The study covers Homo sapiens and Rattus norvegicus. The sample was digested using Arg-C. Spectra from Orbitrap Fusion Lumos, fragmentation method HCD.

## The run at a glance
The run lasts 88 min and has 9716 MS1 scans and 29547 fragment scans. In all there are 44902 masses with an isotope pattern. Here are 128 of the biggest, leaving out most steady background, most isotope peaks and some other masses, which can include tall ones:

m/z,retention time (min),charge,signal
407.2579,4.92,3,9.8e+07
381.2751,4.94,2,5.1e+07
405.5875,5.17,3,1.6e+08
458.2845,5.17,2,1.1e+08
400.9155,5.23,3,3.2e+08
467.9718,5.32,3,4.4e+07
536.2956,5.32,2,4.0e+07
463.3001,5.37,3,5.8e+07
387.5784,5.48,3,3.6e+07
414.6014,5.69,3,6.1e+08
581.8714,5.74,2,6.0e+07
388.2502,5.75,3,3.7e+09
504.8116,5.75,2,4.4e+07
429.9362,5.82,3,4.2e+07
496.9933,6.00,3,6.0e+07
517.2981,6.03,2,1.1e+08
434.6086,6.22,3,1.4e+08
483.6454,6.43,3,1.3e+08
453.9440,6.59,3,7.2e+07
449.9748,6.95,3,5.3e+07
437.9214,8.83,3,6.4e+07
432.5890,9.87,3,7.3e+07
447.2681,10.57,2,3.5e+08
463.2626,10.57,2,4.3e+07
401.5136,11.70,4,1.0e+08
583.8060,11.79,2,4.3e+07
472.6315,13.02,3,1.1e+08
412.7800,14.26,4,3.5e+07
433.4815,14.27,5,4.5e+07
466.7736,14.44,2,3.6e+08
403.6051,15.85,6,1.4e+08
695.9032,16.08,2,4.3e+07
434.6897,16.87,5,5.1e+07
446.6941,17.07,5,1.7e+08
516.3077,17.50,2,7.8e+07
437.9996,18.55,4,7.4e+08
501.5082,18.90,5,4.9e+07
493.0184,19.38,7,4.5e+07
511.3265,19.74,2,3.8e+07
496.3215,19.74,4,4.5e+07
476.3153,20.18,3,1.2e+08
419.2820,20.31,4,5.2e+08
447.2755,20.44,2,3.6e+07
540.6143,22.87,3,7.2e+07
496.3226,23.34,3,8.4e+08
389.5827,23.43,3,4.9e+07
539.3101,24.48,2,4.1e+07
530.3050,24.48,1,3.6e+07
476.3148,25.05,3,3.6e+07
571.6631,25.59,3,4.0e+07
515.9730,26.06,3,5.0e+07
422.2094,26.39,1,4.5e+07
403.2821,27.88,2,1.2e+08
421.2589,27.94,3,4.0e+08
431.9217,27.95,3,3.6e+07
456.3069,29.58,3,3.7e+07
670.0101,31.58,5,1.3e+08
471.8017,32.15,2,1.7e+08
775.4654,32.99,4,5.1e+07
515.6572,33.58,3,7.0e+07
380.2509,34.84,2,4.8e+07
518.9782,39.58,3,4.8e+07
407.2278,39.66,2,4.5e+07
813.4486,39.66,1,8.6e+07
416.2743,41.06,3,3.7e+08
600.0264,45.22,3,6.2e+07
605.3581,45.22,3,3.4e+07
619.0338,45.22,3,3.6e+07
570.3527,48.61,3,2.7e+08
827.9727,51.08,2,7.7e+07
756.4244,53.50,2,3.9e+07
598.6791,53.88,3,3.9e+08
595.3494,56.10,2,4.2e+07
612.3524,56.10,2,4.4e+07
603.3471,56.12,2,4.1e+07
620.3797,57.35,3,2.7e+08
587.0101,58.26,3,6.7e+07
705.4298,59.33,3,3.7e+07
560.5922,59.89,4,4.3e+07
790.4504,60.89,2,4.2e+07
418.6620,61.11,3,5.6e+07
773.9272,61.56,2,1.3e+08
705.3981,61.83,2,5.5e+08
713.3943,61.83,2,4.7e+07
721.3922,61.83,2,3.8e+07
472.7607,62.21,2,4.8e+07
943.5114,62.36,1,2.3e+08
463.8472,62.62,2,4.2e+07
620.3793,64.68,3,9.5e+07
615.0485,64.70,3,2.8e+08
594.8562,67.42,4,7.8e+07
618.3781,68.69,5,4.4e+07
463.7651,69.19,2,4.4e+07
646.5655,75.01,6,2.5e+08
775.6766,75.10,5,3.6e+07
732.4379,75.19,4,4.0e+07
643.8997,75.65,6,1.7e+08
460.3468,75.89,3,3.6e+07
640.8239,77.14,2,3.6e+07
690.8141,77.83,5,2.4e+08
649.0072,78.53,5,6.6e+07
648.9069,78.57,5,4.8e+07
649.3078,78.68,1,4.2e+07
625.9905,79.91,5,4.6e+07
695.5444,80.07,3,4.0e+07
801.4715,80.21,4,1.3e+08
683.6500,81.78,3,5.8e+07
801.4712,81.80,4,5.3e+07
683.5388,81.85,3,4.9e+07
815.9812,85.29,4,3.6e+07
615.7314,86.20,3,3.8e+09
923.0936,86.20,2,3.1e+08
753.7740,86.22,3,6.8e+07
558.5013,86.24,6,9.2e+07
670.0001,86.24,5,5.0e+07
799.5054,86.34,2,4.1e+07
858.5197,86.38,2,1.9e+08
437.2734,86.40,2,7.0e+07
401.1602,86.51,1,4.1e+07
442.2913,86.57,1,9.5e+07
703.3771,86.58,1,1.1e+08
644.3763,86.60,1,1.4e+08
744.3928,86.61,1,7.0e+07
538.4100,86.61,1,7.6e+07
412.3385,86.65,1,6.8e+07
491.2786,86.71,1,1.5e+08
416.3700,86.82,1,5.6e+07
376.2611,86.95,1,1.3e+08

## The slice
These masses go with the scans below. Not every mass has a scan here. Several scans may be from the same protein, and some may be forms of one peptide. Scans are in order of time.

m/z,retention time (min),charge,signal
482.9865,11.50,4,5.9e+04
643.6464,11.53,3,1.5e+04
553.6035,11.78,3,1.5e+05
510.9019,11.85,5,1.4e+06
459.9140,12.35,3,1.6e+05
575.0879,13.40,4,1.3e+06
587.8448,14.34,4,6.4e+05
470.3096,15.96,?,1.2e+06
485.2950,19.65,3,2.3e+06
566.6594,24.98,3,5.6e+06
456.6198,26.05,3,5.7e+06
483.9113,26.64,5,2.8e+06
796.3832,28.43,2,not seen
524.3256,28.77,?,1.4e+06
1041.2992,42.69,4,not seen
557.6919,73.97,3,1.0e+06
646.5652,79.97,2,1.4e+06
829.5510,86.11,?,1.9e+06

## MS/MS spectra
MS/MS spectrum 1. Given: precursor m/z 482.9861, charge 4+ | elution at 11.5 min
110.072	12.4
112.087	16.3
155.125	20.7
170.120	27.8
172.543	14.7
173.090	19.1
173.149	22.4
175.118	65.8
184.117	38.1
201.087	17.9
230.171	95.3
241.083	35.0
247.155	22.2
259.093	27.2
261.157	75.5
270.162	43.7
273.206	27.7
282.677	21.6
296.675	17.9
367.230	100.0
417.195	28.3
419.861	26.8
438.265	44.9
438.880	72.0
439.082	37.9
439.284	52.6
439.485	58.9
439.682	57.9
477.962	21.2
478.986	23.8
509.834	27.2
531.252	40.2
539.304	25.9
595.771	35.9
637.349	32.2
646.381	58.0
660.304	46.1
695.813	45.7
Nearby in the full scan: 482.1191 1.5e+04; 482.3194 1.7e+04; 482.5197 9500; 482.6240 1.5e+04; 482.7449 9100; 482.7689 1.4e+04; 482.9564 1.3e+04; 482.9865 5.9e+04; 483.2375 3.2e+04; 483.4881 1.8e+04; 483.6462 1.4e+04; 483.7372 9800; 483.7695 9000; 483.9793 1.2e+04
Annotated peaks:
110.072: Imm-H
112.087: Imm-R-NH3
175.118: y1
184.117: b1^2+
230.171: intact tag
261.157: b3-H2O^2+
270.162: b3^2+
296.675: b4-H2O^2+
367.230: b1
417.195: y6^2+
438.265: b2
531.252: y8^2+
539.304: b3
595.771: y9^2+
695.813: y11^2+
Top hit: [TMT6plex]-HATAEEVEEEERDR
Match confidence: secure, 99%

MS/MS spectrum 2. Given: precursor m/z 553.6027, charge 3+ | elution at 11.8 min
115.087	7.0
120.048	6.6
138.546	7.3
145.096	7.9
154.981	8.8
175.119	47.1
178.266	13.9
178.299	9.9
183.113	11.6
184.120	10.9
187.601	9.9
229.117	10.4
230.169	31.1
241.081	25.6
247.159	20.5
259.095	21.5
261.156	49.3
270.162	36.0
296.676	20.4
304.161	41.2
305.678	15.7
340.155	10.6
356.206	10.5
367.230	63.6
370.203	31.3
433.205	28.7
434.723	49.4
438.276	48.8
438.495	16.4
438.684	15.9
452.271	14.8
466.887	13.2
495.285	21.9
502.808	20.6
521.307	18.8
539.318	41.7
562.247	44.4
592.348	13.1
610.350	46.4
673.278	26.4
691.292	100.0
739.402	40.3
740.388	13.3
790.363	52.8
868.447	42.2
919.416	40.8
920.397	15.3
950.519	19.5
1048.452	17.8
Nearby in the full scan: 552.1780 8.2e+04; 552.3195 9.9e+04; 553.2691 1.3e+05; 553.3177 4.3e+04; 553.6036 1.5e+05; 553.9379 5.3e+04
Annotated peaks:
175.119: y1
184.120: b1^2+
241.081: internal EE-H2O
259.095: internal EE
261.156: b3-H2O^2+
270.162: b3^2+
296.676: b4-H2O^2+
304.161: y2
305.678: b4^2+
367.230: b1
370.203: b5^2+
433.205: y3
434.723: b6^2+
521.307: b3-H2O
539.318: b3
562.247: y4
592.348: b4-H2O
610.350: b4
673.278: y5-H2O
691.292: y5
739.402: b5
790.363: y6
868.447: b6
919.416: y7
1048.452: y8
Top hit: [TMT6plex]-HATAEEVEEEER picked at isotope +1
Match confidence: secure, 99%

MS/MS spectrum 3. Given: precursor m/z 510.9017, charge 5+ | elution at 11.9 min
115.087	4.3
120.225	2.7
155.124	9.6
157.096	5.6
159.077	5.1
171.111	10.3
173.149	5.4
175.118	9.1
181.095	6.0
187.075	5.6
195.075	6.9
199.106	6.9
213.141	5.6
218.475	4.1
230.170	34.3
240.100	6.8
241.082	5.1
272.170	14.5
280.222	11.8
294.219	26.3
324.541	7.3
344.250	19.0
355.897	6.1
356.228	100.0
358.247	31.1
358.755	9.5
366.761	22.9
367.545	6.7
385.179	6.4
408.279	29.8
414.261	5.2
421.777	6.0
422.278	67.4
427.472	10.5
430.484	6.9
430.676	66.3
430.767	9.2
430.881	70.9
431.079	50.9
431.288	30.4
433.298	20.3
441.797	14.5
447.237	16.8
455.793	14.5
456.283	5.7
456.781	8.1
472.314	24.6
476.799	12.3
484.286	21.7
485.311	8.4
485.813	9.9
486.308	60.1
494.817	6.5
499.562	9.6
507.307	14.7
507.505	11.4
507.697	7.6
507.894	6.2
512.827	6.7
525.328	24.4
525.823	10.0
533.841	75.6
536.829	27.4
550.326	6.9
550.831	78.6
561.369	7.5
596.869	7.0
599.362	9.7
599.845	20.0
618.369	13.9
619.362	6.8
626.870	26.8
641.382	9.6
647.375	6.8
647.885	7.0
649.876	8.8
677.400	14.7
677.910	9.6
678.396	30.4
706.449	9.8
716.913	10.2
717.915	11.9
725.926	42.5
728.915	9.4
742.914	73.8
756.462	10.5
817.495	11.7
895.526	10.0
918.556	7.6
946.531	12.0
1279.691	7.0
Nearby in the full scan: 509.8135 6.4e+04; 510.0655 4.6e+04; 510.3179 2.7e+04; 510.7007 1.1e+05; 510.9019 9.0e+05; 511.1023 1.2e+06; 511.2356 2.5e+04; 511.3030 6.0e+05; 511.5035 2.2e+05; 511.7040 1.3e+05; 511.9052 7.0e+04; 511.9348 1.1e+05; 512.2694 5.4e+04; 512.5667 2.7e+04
Annotated peaks:
159.077: internal TG
175.118: y1
230.170: intact tag
272.170: y2
294.219: b1^2+
356.228: y7^3+
358.247: b2^2+
422.278: b3^2+
441.797: y5^2+
476.799: y6-NH3^2+
484.286: y11^3+
485.311: y6^2+
485.813: y6^2+ 13C
486.308: b4^2+
507.307: precursor-H2O^5+
507.505: precursor-NH3^5+
525.328: y7-NH3^2+
533.841: y7^2+
550.831: b5^2+
599.362: b6^2+
626.870: y9^2+
649.876: b7^2+
677.400: y10^2+
678.396: b8^2+
716.913: y11-H2O^2+
725.926: y11^2+
742.914: b9^2+
Top hit: [TMT6plex]-K[TMT6plex]QQQEPTGEPSPK[TMT6plex]RPR
Match confidence: secure, 99%

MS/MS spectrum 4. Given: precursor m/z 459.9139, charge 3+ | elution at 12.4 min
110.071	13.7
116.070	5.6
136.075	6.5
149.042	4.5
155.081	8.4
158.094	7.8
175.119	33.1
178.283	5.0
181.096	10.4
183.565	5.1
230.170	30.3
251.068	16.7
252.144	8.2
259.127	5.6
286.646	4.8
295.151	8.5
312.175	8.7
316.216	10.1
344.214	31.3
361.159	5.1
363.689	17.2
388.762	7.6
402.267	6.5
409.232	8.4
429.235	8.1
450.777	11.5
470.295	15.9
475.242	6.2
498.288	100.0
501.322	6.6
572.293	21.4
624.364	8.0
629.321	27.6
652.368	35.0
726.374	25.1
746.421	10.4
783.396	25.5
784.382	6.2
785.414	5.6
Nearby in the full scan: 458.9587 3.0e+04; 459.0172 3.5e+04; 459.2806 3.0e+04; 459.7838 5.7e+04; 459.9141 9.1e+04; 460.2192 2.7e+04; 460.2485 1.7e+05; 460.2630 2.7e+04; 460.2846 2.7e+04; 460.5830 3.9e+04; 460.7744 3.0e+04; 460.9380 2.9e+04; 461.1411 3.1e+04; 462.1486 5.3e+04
Annotated peaks:
110.071: Imm-H
136.075: Imm-Y
155.081: internal GP
158.094: y1-NH3
175.119: y1
230.170: intact tag
286.646: y4^2+
295.151: y2-NH3
312.175: y2
316.216: a2
344.214: b2
363.689: y6^2+
470.295: a4
475.242: y3
498.288: b4
572.293: y4
624.364: a6
629.321: y5
652.368: b6
726.374: y6
783.396: y7
Top hit: [TMT6plex]-GGPGPGPGPYHR
Match confidence: secure, 99%

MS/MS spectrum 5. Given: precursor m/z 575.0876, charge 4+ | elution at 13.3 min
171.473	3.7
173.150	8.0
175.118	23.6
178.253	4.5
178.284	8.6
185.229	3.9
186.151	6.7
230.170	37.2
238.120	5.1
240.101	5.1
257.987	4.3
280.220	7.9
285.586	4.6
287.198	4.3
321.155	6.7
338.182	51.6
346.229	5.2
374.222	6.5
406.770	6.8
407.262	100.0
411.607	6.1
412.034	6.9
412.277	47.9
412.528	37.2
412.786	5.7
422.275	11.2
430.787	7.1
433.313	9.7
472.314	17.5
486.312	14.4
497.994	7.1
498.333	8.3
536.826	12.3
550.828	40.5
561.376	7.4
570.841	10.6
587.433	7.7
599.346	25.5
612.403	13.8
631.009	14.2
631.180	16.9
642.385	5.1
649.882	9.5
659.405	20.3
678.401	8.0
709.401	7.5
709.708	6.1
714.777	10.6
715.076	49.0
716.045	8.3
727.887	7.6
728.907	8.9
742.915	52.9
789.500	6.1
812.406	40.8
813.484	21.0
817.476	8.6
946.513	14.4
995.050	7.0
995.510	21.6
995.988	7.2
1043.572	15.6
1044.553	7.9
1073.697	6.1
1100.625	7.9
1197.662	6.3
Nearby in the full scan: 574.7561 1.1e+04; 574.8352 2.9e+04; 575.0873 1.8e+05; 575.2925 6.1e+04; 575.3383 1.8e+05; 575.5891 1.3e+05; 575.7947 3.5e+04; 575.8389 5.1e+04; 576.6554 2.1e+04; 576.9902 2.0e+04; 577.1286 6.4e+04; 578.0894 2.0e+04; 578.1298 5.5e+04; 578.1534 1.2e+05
Relative to scan 3, the neutral mass is about 253.15 Da lighter. Recurring here: scan 3's b3^2+, b4^2+, b5^2+, b7^2+, b8^2+, b9^2+ and y1. Shifted by that mass, divided by the ion's charge: scan 3's y7^2+ to 407.262 (y5^2+ here).
Annotated peaks:
175.118: y1
230.170: intact tag
407.262: y5^2+
422.275: b3^2+
486.312: b4^2+
550.828: b5^2+
587.433: b1
599.346: b6^2+
612.403: y3-NH3
649.882: b7^2+
678.401: b8^2+
727.887: y11^2+
742.915: b9^2+
1100.625: b5
1197.662: y9
Top hit: [TMT6plex]-K[TMT6plex]QQQEPTGEPSPK[TMT6plex]R
Match confidence: secure, 98%

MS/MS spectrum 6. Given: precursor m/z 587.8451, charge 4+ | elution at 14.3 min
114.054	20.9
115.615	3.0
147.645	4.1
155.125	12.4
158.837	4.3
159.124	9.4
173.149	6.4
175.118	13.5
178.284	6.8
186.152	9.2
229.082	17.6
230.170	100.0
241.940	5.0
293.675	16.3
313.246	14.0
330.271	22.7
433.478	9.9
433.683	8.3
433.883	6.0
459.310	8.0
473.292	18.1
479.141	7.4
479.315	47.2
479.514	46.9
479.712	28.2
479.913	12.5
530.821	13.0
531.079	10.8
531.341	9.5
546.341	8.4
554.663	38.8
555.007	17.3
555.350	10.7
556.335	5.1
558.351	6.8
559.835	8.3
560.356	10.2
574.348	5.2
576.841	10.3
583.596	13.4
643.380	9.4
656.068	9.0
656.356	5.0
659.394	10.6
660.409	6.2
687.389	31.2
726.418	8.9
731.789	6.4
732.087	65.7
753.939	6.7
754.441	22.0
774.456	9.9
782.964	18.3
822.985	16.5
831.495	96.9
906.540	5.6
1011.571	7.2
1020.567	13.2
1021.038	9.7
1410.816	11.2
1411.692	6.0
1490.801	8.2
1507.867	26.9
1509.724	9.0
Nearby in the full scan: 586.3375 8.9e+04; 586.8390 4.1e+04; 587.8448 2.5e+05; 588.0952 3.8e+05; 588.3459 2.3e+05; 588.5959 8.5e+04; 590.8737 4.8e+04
Annotated peaks:
114.054: b1
175.118: y1
229.082: b2
230.170: intact tag
293.675: b3^2+
530.821: y14^4+
546.341: internal SK[TMT6plex]T
554.663: y12^3+
558.351: a3
583.596: precursor-NH3^4+
659.394: a4
687.389: b4
754.441: y10^2+
774.456: y11-NH3^2+
782.964: y11^2+
822.985: y12-NH3^2+
831.495: y12^2+
1507.867: y10
Top hit: [Acetyl]-ADK[TMT6plex]TPGGSQK[TMT6plex]ASSK[TMT6plex]TR
Match confidence: probable, 90%

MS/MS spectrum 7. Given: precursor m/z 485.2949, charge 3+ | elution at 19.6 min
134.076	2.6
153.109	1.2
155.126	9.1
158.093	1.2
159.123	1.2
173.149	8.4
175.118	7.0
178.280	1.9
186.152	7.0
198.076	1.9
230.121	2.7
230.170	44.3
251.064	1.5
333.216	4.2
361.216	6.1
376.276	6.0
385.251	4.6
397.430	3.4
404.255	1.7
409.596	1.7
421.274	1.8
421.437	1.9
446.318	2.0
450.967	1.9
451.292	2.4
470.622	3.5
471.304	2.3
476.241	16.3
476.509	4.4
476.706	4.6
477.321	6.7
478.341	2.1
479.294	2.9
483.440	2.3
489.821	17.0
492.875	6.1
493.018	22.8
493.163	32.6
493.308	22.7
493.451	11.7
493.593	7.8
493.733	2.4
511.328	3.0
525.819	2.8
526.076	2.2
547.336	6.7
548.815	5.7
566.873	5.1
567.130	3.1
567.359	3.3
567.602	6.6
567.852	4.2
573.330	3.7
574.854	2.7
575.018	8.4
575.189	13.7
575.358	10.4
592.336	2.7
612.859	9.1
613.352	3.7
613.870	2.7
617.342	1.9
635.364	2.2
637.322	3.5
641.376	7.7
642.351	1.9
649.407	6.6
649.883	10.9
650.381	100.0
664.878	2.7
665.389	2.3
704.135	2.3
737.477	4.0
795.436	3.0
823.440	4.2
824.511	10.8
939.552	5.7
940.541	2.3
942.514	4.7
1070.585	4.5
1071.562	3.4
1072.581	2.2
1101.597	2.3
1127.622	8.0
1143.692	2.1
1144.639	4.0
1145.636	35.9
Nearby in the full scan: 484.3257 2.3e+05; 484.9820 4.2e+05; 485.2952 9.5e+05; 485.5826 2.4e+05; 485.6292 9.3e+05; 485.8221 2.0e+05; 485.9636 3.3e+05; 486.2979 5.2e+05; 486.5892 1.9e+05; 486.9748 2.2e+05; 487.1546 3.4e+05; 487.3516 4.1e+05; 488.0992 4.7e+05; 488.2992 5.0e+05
Annotated peaks:
230.170: intact tag
333.216: a1
361.216: b1
376.276: y1
476.241: b2
477.321: y2
479.294: precursor-H2O^3+
489.821: y5^2+
547.336: y6^2+
Top hit: [TMT6plex]-MDSGK[TMT6plex]TK[TMT6plex]
Match confidence: probable, 85%

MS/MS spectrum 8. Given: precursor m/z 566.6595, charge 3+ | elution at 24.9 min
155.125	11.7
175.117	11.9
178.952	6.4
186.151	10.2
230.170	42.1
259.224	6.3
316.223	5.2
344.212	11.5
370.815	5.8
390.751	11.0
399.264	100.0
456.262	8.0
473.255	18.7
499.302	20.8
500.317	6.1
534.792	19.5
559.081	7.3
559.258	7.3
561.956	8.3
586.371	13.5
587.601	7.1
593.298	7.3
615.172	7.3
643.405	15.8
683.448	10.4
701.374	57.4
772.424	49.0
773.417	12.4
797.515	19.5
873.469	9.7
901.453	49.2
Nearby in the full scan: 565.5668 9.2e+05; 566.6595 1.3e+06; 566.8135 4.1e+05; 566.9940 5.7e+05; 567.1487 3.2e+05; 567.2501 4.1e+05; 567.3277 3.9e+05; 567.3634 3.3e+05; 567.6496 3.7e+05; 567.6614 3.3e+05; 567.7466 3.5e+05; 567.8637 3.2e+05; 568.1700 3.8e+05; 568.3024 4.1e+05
Annotated peaks:
175.117: y1
230.170: intact tag
316.223: a1
344.212: b1
390.751: y5-NH3^2+
399.264: y5^2+
473.255: b2
499.302: y7^2+
683.448: y4-NH3
701.374: b4
797.515: y5
901.453: b6
Top hit: [TMT6plex]-NEIDAEPPAK[TMT6plex]R
Match confidence: probable, 95%

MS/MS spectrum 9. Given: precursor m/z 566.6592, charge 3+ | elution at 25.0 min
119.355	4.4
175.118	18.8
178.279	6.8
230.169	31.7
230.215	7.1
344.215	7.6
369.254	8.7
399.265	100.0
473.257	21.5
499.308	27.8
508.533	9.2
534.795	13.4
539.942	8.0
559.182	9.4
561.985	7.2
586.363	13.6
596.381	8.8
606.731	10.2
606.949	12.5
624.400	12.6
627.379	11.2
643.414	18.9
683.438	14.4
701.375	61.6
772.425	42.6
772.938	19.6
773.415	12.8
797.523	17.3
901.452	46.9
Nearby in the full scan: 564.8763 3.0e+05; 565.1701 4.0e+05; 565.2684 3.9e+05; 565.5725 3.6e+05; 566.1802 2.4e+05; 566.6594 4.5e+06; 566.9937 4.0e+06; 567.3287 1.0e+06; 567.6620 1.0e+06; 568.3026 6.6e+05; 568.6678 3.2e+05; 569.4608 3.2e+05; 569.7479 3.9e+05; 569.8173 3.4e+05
Same precursor as scan 8 and at about the same time. Recurring here: that scan's b1, b2, b4, b6, y1, y5, y5^2+ and y7^2+.
Annotated peaks:
175.118: y1
230.169: intact tag
344.215: b1
399.265: y5^2+
473.257: b2
499.308: y7^2+
683.438: y4-NH3
701.375: b4
797.523: y5
901.452: b6
Top hit: [TMT6plex]-NEIDAEPPAK[TMT6plex]R
Match confidence: secure, 98%

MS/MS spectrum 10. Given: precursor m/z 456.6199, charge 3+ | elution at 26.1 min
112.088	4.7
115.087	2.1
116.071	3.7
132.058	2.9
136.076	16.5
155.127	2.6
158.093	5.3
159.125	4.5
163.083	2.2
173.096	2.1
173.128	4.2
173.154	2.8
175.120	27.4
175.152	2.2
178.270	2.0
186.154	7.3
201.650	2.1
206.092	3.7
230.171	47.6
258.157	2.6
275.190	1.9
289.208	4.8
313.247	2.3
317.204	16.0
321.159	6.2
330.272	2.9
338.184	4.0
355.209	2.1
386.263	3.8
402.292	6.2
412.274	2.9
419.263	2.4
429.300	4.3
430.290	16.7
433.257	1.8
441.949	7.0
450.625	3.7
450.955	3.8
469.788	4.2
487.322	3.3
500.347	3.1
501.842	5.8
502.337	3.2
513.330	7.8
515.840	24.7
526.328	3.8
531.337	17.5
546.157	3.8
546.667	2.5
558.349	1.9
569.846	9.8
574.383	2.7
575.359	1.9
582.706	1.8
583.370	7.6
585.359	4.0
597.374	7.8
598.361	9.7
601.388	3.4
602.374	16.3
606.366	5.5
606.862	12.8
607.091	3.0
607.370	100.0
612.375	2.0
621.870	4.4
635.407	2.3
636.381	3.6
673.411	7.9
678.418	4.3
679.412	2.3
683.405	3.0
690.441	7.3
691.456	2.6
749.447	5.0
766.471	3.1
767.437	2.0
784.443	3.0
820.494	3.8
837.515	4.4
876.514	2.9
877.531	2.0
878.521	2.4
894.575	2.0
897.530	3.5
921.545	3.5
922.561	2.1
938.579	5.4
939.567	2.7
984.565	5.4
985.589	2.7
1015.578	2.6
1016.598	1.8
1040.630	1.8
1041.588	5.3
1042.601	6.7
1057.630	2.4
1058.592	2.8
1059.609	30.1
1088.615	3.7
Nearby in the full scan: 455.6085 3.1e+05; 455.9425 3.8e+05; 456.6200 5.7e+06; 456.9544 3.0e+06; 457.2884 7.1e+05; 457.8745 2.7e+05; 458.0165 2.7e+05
Annotated peaks:
112.088: Imm-R-NH3
136.076: Imm-Y
158.093: y1-NH3
175.120: y1
230.171: intact tag
289.208: a1
317.204: b1
321.159: y2-NH3
338.184: y2
402.292: a2
412.274: b2-H2O
419.263: y5^2+
430.290: b2
469.788: y6^2+
513.330: b3-H2O
515.840: b6^2+
526.328: y7^2+
531.337: b3
574.383: a4
597.374: b7^2+
601.388: internal TAAK[TMT6plex]
602.374: b4
673.411: b5
678.418: y3-NH3
820.494: y5-NH3
837.515: y5
921.545: y6-NH3
Top hit: [TMT6plex]-SITAAK[TMT6plex]YR
Match confidence: secure, 99%

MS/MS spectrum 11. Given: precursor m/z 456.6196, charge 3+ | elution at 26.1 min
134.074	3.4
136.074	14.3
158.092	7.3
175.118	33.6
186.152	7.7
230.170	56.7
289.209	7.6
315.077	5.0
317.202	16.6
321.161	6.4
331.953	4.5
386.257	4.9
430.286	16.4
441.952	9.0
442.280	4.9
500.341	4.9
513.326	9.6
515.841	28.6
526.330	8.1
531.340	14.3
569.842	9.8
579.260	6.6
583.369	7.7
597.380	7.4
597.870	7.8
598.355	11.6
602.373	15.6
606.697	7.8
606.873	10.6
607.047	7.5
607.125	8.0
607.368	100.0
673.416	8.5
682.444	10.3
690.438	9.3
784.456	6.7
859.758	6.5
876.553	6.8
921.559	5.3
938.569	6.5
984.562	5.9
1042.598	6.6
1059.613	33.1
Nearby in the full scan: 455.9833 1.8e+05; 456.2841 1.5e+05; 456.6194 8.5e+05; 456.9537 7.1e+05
The same precursor as scan 10 and at about the same time. The peaks in common include scan 10's b2, b3, b4, b5, b6^2+, b7^2+, y1 and y7^2+.
Annotated peaks:
136.074: Imm-Y
158.092: y1-NH3
175.118: y1
230.170: intact tag
289.209: a1
317.202: b1
321.161: y2-NH3
430.286: b2
500.341: internal AAK[TMT6plex]
513.326: b3-H2O
515.841: b6^2+
526.330: y7^2+
531.340: b3
597.380: b7^2+
602.373: b4
673.416: b5
921.559: y6-NH3
938.569: y6
Top hit: [TMT6plex]-SITAAK[TMT6plex]YR
Match confidence: secure, 99%

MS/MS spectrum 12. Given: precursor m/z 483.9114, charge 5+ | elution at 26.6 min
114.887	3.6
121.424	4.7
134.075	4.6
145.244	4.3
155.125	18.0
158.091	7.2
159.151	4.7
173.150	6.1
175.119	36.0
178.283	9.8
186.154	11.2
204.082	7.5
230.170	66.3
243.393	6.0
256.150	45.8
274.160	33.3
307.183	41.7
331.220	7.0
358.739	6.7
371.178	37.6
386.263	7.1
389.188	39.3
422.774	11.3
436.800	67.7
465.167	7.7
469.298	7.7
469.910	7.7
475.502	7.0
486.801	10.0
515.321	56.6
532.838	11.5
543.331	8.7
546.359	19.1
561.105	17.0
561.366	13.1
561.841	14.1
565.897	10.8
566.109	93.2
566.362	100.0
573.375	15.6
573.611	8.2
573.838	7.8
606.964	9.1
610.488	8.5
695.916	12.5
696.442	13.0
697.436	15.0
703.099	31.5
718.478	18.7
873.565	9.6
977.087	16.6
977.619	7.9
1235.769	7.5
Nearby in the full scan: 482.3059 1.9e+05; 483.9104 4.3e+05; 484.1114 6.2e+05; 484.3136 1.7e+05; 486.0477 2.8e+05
Annotated peaks:
158.091: y1-NH3
175.119: y1
230.170: intact tag
331.220: a1
358.739: b2^2+
422.774: b3^2+
436.800: y5^2+
486.801: b4^2+
515.321: b7^3+
Top hit: [TMT6plex]-EK[TMT6plex]QQVK[TMT6plex]DVQK[TMT6plex]LR
Match confidence: probable, 90%

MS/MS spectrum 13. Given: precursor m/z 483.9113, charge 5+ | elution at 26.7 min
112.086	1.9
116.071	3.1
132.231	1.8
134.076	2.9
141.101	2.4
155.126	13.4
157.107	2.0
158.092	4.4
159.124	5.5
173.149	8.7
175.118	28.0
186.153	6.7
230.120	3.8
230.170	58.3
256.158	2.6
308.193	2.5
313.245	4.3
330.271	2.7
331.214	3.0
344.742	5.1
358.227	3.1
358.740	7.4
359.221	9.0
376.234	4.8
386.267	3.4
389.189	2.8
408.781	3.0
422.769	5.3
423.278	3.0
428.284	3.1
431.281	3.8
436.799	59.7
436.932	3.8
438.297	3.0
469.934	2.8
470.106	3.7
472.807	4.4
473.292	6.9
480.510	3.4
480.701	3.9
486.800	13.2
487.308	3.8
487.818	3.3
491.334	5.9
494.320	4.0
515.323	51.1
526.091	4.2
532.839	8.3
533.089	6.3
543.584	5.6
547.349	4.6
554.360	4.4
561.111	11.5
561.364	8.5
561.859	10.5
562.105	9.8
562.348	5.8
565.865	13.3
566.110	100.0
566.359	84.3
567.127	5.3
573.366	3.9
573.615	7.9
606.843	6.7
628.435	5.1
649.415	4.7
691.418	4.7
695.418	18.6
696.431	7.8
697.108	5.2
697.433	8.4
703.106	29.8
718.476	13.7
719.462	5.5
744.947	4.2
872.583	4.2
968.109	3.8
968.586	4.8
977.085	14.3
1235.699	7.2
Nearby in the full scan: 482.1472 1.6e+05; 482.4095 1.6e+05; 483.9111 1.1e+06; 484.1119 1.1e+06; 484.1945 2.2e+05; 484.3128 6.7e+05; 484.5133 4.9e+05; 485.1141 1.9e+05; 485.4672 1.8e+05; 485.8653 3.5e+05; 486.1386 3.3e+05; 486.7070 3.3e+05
The same precursor as scan 12 and at about the same time. Recurring here: that scan's b2^2+, b3^2+, b4^2+, b7^3+, y1 and y5^2+.
Annotated peaks:
112.086: Imm-R-NH3
157.107: y1-H2O
158.092: y1-NH3
175.118: y1
230.170: intact tag
331.214: a1
358.740: b2^2+
422.769: b3^2+
428.284: y5-NH3^2+
436.799: y5^2+
480.510: precursor-NH3^5+
486.800: b4^2+
494.320: y6^2+
515.323: b7^3+
628.435: y3-NH3
872.583: y5
Top hit: [TMT6plex]-EK[TMT6plex]QQVK[TMT6plex]DVQK[TMT6plex]LR
Match confidence: secure, 98%

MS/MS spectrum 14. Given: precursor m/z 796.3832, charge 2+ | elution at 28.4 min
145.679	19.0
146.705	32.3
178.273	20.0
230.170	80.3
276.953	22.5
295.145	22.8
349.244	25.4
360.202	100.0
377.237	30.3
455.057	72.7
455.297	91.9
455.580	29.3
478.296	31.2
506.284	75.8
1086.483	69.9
Annotated peaks:
230.170: intact tag
349.244: a1
360.202: y3
377.237: b1
506.284: b2
1086.483: y10
Top hit: [TMT6plex]-FEPPQSDSDGQR
Match confidence: probable, 90%

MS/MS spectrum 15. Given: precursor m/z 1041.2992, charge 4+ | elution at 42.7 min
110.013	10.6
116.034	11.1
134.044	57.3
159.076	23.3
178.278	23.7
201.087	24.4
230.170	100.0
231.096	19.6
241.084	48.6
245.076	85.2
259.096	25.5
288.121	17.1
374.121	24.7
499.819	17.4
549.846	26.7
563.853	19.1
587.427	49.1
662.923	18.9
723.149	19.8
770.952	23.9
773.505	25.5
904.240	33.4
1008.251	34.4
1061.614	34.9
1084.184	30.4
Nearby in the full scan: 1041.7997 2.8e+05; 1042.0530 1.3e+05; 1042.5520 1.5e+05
Annotated peaks:
116.034: y1-H2O
134.044: y1
159.076: internal SA
201.087: internal AE
230.170: intact tag
231.096: internal ET
245.076: y2-H2O
288.121: internal ESA
374.121: y3-H2O
499.819: b4^2+
563.853: b5^2+
587.427: b1
662.923: b7^2+
773.505: b2
1084.184: b10^2+
Top hit: [TMT6plex]-K[TMT6plex]WPQQVVQK[TMT6plex]K[TMT6plex]PAQEETEETSSQESAEED
Match confidence: probable, 90%

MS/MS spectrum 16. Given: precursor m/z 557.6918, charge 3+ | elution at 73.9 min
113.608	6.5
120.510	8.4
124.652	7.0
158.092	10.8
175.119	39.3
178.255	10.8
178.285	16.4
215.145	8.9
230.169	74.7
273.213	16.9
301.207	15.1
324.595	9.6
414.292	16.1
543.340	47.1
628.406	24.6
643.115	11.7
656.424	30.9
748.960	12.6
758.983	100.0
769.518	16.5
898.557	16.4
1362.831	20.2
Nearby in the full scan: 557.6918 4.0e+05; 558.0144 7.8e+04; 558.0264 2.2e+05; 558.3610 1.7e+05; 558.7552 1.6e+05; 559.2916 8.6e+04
Annotated peaks:
158.092: y1-NH3
175.119: y1
230.169: intact tag
273.213: a1
301.207: b1
414.292: b2
543.340: b3
628.406: b7^2+
656.424: b4
898.557: b6
Top hit: [TMT6plex]-AIELLEK[TMT6plex]LQR
Match confidence: secure, 99%

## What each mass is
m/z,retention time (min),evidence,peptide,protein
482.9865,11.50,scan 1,[TMT6plex]-HATAEEVEEEERDR,BRIX1
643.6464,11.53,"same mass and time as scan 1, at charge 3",[TMT6plex]-HATAEEVEEEERDR,BRIX1
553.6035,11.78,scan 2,[TMT6plex]-HATAEEVEEEER picked at isotope +1,BRIX1
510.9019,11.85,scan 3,[TMT6plex]-K[TMT6plex]QQQEPTGEPSPK[TMT6plex]RPR,HMGA2
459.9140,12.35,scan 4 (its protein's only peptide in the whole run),[TMT6plex]-GGPGPGPGPYHR,PPP1R10 (rests on one peptide)
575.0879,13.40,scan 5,[TMT6plex]-K[TMT6plex]QQQEPTGEPSPK[TMT6plex]R,HMGA2
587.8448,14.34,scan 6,[Acetyl]-ADK[TMT6plex]TPGGSQK[TMT6plex]ASSK[TMT6plex]TR,U2SURP
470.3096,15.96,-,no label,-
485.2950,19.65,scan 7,[TMT6plex]-MDSGK[TMT6plex]TK[TMT6plex],BRIX1
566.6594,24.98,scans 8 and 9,[TMT6plex]-NEIDAEPPAK[TMT6plex]R,BRIX1
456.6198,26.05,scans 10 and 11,[TMT6plex]-SITAAK[TMT6plex]YR,BRIX1
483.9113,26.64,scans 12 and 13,[TMT6plex]-EK[TMT6plex]QQVK[TMT6plex]DVQK[TMT6plex]LR,BRIX1
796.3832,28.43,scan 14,[TMT6plex]-FEPPQSDSDGQR,U2SURP
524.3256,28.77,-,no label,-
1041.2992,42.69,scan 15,[TMT6plex]-K[TMT6plex]WPQQVVQK[TMT6plex]K[TMT6plex]PAQEETEETSSQESAEED,HMGA2
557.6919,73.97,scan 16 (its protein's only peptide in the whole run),[TMT6plex]-AIELLEK[TMT6plex]LQR,LIN7C (rests on one peptide)
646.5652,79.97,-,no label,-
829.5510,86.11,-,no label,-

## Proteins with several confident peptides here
- Scans 1, 2, 7, 8, 9, 10, 11, 12 and 13: 6 peptides of Ribosome biogenesis protein BRX1 homolog (BRIX1, Q8TDN6, Homo sapiens). These scans cover residues 22-46, 271-290 and 347-353 of its 353 residues.
- Scans 3, 5 and 15: 3 peptides of High mobility group protein HMGI-C (HMGA2, P52926, Homo sapiens). These scans cover residues 34-49 and 82-109 of its 109 residues.
- Scans 6 and 14: 2 peptides of U2 snRNP-associated SURP motif-containing protein (U2SURP, O15042, Homo sapiens). These scans cover residues 2-17 and 231-242 of its 1029 residues.